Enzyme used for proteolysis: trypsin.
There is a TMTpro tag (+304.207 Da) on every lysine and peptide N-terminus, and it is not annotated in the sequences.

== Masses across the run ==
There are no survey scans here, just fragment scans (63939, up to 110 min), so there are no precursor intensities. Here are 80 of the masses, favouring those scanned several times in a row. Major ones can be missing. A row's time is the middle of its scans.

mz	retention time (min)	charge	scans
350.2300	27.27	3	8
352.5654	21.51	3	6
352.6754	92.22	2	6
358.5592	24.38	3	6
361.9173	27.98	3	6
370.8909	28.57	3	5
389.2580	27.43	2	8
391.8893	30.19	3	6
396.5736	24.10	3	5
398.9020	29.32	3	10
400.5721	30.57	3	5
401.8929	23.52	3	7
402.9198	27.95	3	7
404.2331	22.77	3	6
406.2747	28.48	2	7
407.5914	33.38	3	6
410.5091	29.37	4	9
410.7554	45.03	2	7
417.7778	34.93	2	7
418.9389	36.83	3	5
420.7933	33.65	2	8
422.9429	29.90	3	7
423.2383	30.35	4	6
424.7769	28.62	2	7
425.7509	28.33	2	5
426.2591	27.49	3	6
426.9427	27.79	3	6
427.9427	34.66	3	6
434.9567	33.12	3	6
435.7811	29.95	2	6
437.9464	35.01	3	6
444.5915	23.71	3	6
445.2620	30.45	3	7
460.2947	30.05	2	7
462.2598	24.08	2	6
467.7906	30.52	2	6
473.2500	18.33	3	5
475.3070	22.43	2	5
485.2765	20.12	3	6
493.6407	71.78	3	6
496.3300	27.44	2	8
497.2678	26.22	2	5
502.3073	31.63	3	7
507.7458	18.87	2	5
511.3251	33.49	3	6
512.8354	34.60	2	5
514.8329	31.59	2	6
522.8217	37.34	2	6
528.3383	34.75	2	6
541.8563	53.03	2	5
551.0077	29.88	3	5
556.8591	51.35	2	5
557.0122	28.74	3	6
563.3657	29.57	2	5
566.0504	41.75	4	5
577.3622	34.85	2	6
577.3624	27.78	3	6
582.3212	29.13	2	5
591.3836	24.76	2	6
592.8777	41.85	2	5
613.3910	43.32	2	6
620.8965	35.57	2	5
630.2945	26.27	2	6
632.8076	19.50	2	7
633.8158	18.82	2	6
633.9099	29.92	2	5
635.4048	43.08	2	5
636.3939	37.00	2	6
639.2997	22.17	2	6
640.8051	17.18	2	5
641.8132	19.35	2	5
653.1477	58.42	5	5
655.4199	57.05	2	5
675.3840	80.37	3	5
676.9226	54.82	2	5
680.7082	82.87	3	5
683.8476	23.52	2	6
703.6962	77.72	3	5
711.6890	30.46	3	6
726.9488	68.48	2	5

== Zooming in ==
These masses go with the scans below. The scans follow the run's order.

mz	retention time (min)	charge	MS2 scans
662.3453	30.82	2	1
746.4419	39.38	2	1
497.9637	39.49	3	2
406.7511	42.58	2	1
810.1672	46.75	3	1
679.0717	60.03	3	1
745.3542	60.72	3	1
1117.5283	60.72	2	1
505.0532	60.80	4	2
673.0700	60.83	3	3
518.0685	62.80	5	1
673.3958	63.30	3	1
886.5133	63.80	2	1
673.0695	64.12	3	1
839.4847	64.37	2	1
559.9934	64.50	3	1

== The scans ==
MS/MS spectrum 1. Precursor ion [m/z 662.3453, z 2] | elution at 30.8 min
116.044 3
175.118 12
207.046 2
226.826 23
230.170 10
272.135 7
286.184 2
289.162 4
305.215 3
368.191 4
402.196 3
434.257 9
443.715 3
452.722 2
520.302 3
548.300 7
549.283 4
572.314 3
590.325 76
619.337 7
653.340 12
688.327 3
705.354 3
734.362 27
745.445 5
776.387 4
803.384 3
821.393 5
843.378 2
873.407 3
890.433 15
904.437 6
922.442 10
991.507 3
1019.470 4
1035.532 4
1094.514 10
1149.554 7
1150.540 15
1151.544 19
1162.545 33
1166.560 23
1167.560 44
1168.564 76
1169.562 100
Assignments:
m/z 175.12: y1
m/z 272.14: y2-NH3
m/z 289.16: y2
m/z 305.22: whole tag
m/z 434.26: b1
m/z 520.30: a2
m/z 548.30: b2
m/z 572.31: y5-H2O
m/z 590.33: y5
m/z 619.34: b3
m/z 653.34: parent-H2O++
m/z 688.33: y6-NH3
m/z 705.35: y6
m/z 734.36: b4
m/z 776.39: y7
m/z 803.38: b5-H2O
m/z 821.39: b5
m/z 873.41: y8-NH3
m/z 890.43: y8
m/z 904.44: b6-H2O
m/z 922.44: b6
m/z 1035.53: b7
Possible peptides:
1. ENADSTLNR (prob. 0.99)

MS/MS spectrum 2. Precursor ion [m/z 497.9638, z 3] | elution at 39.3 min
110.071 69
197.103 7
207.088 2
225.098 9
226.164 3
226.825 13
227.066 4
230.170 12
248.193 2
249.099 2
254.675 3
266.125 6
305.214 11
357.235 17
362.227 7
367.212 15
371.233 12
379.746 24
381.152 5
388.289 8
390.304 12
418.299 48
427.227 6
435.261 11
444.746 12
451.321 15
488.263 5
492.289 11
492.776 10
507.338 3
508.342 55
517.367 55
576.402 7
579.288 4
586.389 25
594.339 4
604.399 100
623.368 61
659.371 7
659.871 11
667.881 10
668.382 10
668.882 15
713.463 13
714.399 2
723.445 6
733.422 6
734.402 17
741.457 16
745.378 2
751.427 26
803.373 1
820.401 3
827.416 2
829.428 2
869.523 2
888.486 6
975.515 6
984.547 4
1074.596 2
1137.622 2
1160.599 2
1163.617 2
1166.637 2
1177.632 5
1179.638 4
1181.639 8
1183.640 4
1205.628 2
Assignments:
m/z 110.07: imm. H
m/z 197.10: int SH-CO
m/z 207.09: int SH-H2O
m/z 225.10: int SH
m/z 226.16: y1++
m/z 254.68: y2++
m/z 266.13: int HQ
m/z 305.21: whole tag
m/z 362.23: b4-H2O++
m/z 367.21: y4-H2O++
m/z 371.23: b4++
m/z 381.15: int HQD
m/z 390.30: a1
m/z 418.30: b1
m/z 435.26: b5++
m/z 444.75: y5++
m/z 451.32: y1
m/z 488.26: y6++
m/z 492.29: parent-NH3+++
m/z 492.78: b6++
m/z 508.34: y2
m/z 517.37: b2
m/z 576.40: a3
m/z 586.39: b3-H2O
m/z 604.40: b3
m/z 623.37: y3
m/z 713.46: a4
m/z 723.45: b4-H2O
m/z 733.42: y4-H2O
m/z 734.40: y4-NH3
m/z 741.46: b4
m/z 751.43: y4
m/z 869.52: b5
m/z 888.49: y5
m/z 975.52: y6
m/z 984.55: b6
m/z 1074.60: y7
Possible peptides:
1. LVSHQDGK (prob. 0.99)

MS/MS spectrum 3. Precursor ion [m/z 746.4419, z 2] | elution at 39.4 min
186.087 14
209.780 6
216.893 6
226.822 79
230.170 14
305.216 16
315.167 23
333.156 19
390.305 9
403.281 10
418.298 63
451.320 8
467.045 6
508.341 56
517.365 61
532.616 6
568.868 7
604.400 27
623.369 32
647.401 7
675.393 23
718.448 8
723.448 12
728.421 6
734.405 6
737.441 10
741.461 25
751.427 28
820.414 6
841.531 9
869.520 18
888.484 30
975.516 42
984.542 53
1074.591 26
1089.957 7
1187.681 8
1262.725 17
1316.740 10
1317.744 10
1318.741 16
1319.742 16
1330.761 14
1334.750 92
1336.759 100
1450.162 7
The same neutral mass as scan 2, at another charge and at about the same time. Shared peaks include scan 2's b6, y1, y2, y3, y4, y5, y6 and y7.
Assignments:
m/z 305.22: whole tag
m/z 390.31: a1
m/z 418.30: b1
m/z 451.32: y1
m/z 508.34: y2
m/z 517.37: b2
m/z 604.40: b3
m/z 623.37: y3
m/z 723.45: b4-H2O
m/z 734.41: y4-NH3
m/z 737.44: parent-H2O++
m/z 741.46: b4
m/z 751.43: y4
m/z 869.52: b5
m/z 888.48: y5
m/z 975.52: y6
m/z 984.54: b6
m/z 1074.59: y7
Possible peptides:
1. LVSHQDGK (prob. 0.99)

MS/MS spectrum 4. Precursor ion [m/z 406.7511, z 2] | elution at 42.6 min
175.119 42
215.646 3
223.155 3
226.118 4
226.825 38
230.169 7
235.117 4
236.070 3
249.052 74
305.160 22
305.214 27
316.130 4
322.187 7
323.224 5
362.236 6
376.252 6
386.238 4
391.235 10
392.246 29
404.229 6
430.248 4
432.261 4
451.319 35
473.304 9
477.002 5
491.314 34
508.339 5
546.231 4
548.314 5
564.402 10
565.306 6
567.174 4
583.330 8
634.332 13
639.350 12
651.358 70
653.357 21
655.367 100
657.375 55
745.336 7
Assignments: none made
Possible peptides: unknown

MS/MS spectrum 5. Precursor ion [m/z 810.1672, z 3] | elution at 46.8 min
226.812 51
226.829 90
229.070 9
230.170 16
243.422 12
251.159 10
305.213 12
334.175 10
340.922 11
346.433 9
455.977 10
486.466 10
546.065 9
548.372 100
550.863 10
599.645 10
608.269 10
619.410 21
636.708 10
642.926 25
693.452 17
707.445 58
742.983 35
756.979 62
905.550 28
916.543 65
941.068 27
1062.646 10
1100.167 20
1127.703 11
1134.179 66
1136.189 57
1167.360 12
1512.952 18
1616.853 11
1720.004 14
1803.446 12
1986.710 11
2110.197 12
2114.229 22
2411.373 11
Assignments:
m/z 305.21: whole tag
m/z 548.37: y2
m/z 619.41: y3
m/z 642.93: b3++
m/z 707.45: b4++
m/z 756.98: b5++
m/z 905.55: b8++
m/z 916.54: y6
m/z 941.07: b9++
m/z 1512.95: b5
Possible peptides:
1. KKDEVPAEAPK (prob. 0.99)

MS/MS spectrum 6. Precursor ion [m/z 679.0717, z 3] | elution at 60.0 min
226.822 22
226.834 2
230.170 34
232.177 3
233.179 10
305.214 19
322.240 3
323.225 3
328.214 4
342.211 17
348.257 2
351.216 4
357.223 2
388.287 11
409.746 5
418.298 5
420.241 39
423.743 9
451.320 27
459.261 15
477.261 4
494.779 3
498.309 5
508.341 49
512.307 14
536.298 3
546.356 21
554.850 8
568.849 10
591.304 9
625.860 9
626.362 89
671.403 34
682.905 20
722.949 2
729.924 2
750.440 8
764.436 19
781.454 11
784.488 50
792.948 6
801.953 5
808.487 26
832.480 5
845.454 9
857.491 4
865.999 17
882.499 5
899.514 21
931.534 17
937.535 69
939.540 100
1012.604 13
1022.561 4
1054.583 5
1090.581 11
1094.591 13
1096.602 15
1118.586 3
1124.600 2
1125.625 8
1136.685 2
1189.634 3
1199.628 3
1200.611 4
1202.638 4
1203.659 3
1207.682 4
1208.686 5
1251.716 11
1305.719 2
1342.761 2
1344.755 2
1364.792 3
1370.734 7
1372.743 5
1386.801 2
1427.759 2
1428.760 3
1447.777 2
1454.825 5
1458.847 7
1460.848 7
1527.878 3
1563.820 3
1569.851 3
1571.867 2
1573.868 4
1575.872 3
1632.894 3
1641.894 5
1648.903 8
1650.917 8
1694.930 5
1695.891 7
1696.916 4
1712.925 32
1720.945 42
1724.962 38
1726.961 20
Assignments:
m/z 305.21: whole tag
m/z 420.24: b1
m/z 451.32: y1
m/z 477.26: b2
m/z 508.34: y2
m/z 512.31: b4++
m/z 568.85: b5++
m/z 591.30: b3
m/z 626.36: b6++
m/z 671.40: y3
m/z 682.91: b7++
m/z 722.95: y7++
m/z 764.44: b8++
m/z 784.49: y4
m/z 792.95: b9++
m/z 808.49: y9++
m/z 899.51: y5
m/z 1012.60: y6
m/z 1136.69: b5
m/z 1251.72: b6
m/z 1364.79: b7
Possible peptides:
1. DGNKLDLYGK (prob. 0.99)

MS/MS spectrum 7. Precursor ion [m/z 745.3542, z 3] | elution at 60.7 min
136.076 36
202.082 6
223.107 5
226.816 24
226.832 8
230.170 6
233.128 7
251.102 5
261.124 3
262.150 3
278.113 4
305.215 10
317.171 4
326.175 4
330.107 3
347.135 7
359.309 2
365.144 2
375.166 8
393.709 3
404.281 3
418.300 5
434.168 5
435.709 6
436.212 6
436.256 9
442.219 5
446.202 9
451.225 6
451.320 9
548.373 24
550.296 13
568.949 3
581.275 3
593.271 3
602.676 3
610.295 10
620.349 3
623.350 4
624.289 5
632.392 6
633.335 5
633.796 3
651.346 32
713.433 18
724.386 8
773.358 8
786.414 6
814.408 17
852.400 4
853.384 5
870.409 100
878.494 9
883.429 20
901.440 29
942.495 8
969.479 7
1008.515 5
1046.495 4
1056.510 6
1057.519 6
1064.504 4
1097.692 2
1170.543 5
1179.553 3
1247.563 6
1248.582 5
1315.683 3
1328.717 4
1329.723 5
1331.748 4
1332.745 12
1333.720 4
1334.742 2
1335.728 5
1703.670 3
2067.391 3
Assignments:
m/z 136.08: imm. Y
m/z 202.08: int NS
m/z 223.11: int YS-CO
m/z 233.13: int PY-CO
m/z 251.10: int YS
m/z 261.12: int PY
m/z 262.15: y2
m/z 278.11: int YN
m/z 305.22: whole tag
m/z 347.14: int SYN-H2O
m/z 365.14: int SYN
m/z 375.17: int PYN
m/z 435.71: y7++
m/z 436.21: y7++ iso1
m/z 436.26: b1
m/z 446.20: int PYNA
m/z 550.30: b2
m/z 593.27: y5-NH3
m/z 610.30: y5
m/z 623.35: a3
m/z 633.34: b3-H2O
m/z 651.35: b3
m/z 773.36: y6
m/z 786.41: a4
m/z 814.41: b4
m/z 852.40: y7-H2O
m/z 853.38: y7-NH3
m/z 870.41: y7
m/z 883.43: b5-H2O
m/z 901.44: b5
m/z 969.48: y8
m/z 1046.50: b6-H2O
m/z 1056.51: y9
m/z 1057.52: y9 iso1
m/z 1064.50: b6
m/z 1170.54: y10
m/z 1247.56: b8-H2O
Possible peptides:
1. MNTYSYNSVPYNAYSR (prob. 0.99)

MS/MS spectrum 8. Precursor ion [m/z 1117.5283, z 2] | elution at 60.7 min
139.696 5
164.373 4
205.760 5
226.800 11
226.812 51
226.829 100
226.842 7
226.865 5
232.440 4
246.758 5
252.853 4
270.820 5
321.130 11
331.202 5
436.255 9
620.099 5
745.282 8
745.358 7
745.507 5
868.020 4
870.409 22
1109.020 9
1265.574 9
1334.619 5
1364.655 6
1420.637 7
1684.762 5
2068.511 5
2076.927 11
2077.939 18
Assignments:
m/z 436.26: b1
m/z 870.41: y7
m/z 1109.02: parent-NH3++
m/z 1265.57: b8
m/z 1364.66: b9
m/z 1420.64: y12
m/z 1684.76: y14
Possible peptides:
1. MNTYSYNSVPYNAYSR (prob. 0.90)

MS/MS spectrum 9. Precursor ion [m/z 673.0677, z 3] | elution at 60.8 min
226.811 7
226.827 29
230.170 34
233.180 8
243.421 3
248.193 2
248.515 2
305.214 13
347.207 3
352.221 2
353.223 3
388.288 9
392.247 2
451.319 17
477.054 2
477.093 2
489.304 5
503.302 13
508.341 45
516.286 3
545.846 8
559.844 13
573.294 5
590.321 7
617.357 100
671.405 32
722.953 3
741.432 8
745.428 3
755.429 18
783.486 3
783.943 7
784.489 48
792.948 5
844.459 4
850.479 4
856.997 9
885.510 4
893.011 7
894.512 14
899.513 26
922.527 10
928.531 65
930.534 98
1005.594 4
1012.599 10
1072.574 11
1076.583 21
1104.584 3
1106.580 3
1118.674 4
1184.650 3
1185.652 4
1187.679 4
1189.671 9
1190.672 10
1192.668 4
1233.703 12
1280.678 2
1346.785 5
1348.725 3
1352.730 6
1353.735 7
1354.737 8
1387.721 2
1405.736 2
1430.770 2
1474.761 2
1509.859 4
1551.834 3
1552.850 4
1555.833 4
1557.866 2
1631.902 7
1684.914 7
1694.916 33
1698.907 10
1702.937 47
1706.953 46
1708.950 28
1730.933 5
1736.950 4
Compared with scan 6, the neutral mass is about 18.01 Da lighter. Recurring here: that scan's y1, y2, y3, y4, y5, y6 and y7++. Shifted by that mass, divided by the ion's charge: that scan's b3 to 573.29, b4++ to 503.30, b5 to 1118.67, b5++ to 559.84, b6 to 1233.70.
Assignments:
m/z 305.21: whole tag
m/z 451.32: y1
m/z 503.30: b4++
m/z 508.34: y2
m/z 559.84: b5++
m/z 573.29: b3
m/z 617.36: b6++
m/z 671.41: y3
m/z 722.95: y7++
m/z 755.43: b8++
m/z 783.94: b9++
m/z 784.49: y4
m/z 899.51: y5
m/z 1005.59: b4
m/z 1012.60: y6
m/z 1118.67: b5
m/z 1233.70: b6
m/z 1346.79: b7
m/z 1509.86: b8
Possible peptides:
1. D(-18.01)GNKLDLYGK (prob. 0.85)

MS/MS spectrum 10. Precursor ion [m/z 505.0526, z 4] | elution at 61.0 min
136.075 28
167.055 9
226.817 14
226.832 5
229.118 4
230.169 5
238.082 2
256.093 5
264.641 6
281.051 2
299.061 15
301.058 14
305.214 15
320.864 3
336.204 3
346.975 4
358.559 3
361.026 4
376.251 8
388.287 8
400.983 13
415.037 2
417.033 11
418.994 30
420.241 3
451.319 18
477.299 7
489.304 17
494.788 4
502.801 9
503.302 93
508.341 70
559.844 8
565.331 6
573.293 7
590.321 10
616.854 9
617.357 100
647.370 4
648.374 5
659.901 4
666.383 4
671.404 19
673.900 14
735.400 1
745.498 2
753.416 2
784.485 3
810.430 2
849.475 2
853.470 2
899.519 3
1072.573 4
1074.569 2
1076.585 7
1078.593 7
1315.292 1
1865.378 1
Assignments:
m/z 136.08: imm. Y
m/z 229.12: int LD
m/z 305.21: whole tag
m/z 336.20: y3++
m/z 451.32: y1
m/z 494.79: b4-NH3++
m/z 503.30: b4++
m/z 508.34: y2
m/z 559.84: b5++
m/z 573.29: b3
m/z 617.36: b6++
m/z 671.40: y3
m/z 673.90: b7++
m/z 784.49: y4
m/z 899.52: y5
Possible peptides:
1. D(-18.01)GNKLDLYGK (prob. 0.50)

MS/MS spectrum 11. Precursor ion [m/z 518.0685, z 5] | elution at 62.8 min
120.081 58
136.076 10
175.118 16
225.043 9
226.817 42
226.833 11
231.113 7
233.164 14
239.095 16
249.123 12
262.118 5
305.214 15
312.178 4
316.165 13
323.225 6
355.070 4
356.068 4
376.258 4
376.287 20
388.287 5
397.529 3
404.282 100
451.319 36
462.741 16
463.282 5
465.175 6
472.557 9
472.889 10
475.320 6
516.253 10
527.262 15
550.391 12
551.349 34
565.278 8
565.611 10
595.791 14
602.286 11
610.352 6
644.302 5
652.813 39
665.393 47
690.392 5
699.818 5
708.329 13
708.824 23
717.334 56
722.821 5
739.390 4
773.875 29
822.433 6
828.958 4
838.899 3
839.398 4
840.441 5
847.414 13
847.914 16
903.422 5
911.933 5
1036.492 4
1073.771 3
Assignments:
m/z 120.08: imm. F
m/z 175.12: y1
m/z 262.12: int FN
m/z 305.21: whole tag
m/z 312.18: y2
m/z 376.29: a1
m/z 397.53: y9+++
m/z 404.28: b1
m/z 462.74: y7++
m/z 516.25: y12+++
m/z 527.26: y8++
m/z 551.35: b2
m/z 565.28: y13+++
m/z 565.61: y13+++ iso1
m/z 595.79: y9++
m/z 644.30: y10-NH3++
m/z 652.81: y10++
m/z 665.39: b3
m/z 708.33: y11-H2O++
m/z 708.82: y11-NH3++
m/z 717.33: y11++
m/z 773.88: y12++
m/z 838.90: y13-NH3++
m/z 839.40: y13-NH3++ iso1
m/z 847.41: y13++
m/z 847.91: y13++ iso1
m/z 903.42: y14-NH3++
m/z 911.93: y14++
m/z 1036.49: y8-NH3
Possible peptides:
1. VFNVEFIENHENRENVHR (prob. 0.99)

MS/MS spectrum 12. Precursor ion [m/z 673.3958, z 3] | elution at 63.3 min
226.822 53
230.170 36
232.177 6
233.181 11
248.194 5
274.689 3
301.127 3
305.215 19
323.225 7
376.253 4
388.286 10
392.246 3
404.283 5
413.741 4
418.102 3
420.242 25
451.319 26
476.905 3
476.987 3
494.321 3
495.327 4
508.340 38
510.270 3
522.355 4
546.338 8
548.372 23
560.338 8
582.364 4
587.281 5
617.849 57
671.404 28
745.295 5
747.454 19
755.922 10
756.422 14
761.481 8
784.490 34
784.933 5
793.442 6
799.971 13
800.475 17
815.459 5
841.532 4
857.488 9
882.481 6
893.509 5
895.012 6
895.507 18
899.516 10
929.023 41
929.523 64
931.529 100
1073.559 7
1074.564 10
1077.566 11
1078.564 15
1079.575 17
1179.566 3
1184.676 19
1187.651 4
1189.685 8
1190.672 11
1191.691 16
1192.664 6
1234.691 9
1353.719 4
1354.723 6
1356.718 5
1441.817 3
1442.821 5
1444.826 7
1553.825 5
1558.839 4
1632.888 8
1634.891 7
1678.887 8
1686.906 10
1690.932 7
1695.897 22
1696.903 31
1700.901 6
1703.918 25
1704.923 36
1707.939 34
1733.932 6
Relative to scan 6, the neutral mass is about 17.03 Da lighter. Recurring here: scan 6's b1, y1, y2, y3, y4 and y5. Moved by the same mass, divided by the ion's charge: scan 6's b5++ to 560.34, b6 to 1234.69, b6++ to 617.85, b8++ to 755.92, y9++ to 799.97.
Assignments:
m/z 305.22: whole tag
m/z 392.25: a1
m/z 420.24: b1
m/z 451.32: y1
m/z 508.34: y2
m/z 560.34: b5++
m/z 617.85: b6++
m/z 671.40: y3
m/z 755.92: b8++
m/z 756.42: b8++ iso1
m/z 784.49: y4
m/z 799.97: y9++
m/z 800.48: y9++ iso1
m/z 882.48: y5-NH3
m/z 899.52: y5
m/z 1234.69: b6
Possible peptides:
1. DGN(-17.03)KLDLYGK (prob. 0.70)

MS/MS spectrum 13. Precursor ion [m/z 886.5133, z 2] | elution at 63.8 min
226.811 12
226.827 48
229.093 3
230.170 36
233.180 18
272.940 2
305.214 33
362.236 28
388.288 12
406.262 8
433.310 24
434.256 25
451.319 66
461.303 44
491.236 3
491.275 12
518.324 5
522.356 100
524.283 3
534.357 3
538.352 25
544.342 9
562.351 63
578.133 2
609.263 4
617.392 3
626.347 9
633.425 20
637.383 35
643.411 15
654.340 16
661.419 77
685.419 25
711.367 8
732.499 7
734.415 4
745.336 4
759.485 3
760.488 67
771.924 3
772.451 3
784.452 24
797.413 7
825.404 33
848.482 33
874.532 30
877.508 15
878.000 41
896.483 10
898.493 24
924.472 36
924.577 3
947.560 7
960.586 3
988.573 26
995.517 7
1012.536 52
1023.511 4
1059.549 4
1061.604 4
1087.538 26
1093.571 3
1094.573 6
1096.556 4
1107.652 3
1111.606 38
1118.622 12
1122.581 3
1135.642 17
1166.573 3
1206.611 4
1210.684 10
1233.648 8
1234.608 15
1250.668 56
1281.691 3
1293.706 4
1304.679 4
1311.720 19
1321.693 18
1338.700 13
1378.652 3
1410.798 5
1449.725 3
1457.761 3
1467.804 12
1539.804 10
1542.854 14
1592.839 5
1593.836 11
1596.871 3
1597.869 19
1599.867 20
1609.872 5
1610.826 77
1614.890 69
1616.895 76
Assignments:
m/z 229.09: int NN
m/z 305.21: whole tag
m/z 362.24: b1
m/z 433.31: a2
m/z 451.32: y1
m/z 461.30: b2
m/z 522.36: y2
m/z 534.36: a3
m/z 544.34: b3-H2O
m/z 562.35: b3
m/z 633.43: a4
m/z 637.38: y3
m/z 643.41: b4-H2O
m/z 661.42: b4
m/z 760.49: b5
m/z 784.45: y4
m/z 874.53: b6
m/z 877.51: parent-H2O++
m/z 878.00: parent-NH3++
m/z 898.49: y5
m/z 988.57: b7
m/z 995.52: y6-NH3
m/z 1012.54: y6
m/z 1094.57: y7-NH3
m/z 1107.65: a8
m/z 1111.61: y7
m/z 1118.62: b8-NH3
m/z 1135.64: b8
m/z 1210.68: y8
m/z 1233.65: b9-NH3
m/z 1250.67: b9
m/z 1293.71: y9-H2O
m/z 1304.68: b10-NH3
m/z 1311.72: y9
m/z 1410.80: y10
Possible peptides:
1. GVTVVNNFDAK (prob. 0.99)
Apparently also in the isolation window: EGYGNVYFSK, charge 2, m/z 886.48; its peaks: b2 491.28, y2 538.35, b3 654.34, y3 685.42, b4 711.37, b5 825.40, y4 848.48, b6 924.47, b7 1087.54, b8 1234.61, y9 1338.70

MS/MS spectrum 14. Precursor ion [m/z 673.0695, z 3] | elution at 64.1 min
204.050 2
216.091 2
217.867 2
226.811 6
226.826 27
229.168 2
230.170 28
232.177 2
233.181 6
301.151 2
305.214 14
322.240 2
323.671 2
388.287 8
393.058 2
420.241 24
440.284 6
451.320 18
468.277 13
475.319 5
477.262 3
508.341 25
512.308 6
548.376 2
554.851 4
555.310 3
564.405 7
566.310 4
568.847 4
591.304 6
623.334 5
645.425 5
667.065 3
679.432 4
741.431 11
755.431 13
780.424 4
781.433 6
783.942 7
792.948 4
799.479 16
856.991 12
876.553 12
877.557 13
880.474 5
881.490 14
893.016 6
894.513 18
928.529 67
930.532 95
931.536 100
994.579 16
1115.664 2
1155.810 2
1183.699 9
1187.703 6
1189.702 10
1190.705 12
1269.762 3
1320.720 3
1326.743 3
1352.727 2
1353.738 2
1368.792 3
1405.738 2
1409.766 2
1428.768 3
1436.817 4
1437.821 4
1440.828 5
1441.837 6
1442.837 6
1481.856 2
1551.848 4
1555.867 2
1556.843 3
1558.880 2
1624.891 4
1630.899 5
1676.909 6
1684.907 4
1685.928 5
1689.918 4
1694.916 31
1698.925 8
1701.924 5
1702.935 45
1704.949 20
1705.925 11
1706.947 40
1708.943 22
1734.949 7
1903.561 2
The same precursor as scan 9, but 3 min later. A modification may sit on another residue here, which would move the fragments between the two sites. Recurring here: scan 9's b8++, b9++, y1 and y2.
Assignments:
m/z 305.21: whole tag
m/z 420.24: b1
m/z 451.32: y1
m/z 477.26: b2
m/z 508.34: y2
m/z 512.31: b4++
m/z 568.85: b5++
m/z 591.30: b3
m/z 667.07: parent-H2O+++
m/z 755.43: b8++
m/z 783.94: b9++
m/z 799.48: y9++
m/z 994.58: y6
Possible peptides:
1. DGNKLD(-18.01)LYGK (prob. 0.85)

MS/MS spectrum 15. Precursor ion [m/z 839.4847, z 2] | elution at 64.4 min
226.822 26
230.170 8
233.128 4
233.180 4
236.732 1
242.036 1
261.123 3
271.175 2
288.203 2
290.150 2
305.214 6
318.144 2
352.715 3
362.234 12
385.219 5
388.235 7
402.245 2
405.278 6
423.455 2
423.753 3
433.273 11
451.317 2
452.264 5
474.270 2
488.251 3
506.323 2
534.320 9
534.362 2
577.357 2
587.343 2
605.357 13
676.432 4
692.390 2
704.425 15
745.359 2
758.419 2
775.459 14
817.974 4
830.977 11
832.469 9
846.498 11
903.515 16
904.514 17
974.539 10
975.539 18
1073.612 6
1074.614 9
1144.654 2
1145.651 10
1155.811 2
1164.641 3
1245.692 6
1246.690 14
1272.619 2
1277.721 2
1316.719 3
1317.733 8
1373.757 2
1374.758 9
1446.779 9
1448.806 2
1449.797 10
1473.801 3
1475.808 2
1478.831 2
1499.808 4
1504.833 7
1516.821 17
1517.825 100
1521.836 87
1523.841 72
Assignments:
m/z 271.18: y2-NH3
m/z 288.20: y2
m/z 305.21: whole tag
m/z 318.14: int GPY
m/z 362.23: b1
m/z 385.22: y3-NH3
m/z 402.25: y3
m/z 405.28: a2
m/z 433.27: b2
m/z 488.25: int PYIN
m/z 506.32: a3
m/z 534.32: b3
m/z 577.36: a4
m/z 587.34: b4-H2O
m/z 605.36: b4
m/z 676.43: a5
m/z 704.43: b5
m/z 758.42: y6-NH3
m/z 775.46: b6
m/z 830.98: parent-NH3++
m/z 832.47: y7
m/z 846.50: b7
m/z 903.52: b8
m/z 904.51: b8 iso1
m/z 974.54: y9
m/z 1073.61: y10
m/z 1144.65: y11
m/z 1245.69: y12
m/z 1316.72: y13
Possible peptides:
1. GATAVAAGPYINIR (prob. 0.99)

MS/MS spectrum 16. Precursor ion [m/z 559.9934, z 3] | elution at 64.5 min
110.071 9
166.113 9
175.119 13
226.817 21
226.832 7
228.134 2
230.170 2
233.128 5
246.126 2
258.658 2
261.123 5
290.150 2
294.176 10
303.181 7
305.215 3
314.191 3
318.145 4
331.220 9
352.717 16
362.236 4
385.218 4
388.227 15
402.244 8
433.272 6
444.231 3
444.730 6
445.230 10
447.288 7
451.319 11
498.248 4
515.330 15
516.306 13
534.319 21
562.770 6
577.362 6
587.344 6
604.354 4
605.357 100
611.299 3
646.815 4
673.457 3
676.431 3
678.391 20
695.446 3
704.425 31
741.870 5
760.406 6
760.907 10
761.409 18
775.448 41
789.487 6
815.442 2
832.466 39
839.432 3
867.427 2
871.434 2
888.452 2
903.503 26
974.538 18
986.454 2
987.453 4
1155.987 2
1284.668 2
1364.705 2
Same neutral mass as scan 15, at another charge and at about the same time. Shared peaks include scan 15's b1, b2, b3, b4, b5, y3, y7 and y9.
Assignments:
m/z 175.12: y1
m/z 228.13: int IN
m/z 233.13: int PY-CO
m/z 261.12: int PY
m/z 305.22: whole tag
m/z 318.15: int GPY
m/z 362.24: b1
m/z 385.22: y3-NH3
m/z 388.23: y6++
m/z 402.24: y3
m/z 433.27: b2
m/z 515.33: y4
m/z 516.31: b3-H2O
m/z 534.32: b3
m/z 577.36: a4
m/z 587.34: b4-H2O
m/z 605.36: b4
m/z 676.43: a5
m/z 678.39: y5
m/z 704.43: b5
m/z 815.44: y7-NH3
m/z 832.47: y7
m/z 903.50: y8
m/z 974.54: y9
Possible peptides:
1. GATAVAAGPYINIR (prob. 0.99)

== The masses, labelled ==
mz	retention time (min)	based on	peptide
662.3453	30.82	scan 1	ENADSTLNR
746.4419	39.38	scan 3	LVSHQDGK
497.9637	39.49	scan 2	LVSHQDGK
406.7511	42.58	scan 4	unlabelled
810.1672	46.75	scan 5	KKDEVPAEAPK
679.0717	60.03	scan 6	DGNKLDLYGK
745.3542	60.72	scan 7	MNTYSYNSVPYNAYSR
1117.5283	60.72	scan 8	MNTYSYNSVPYNAYSR
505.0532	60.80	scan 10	D(-18.01)GNKLDLYGK (only a guess)
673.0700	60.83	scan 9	D(-18.01)GNKLDLYGK
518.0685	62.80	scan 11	VFNVEFIENHENRENVHR
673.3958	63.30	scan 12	DGN(-17.03)KLDLYGK (uncertain)
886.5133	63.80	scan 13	GVTVVNNFDAK
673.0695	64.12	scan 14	DGNKLD(-18.01)LYGK
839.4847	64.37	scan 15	GATAVAAGPYINIR
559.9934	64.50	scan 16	GATAVAAGPYINIR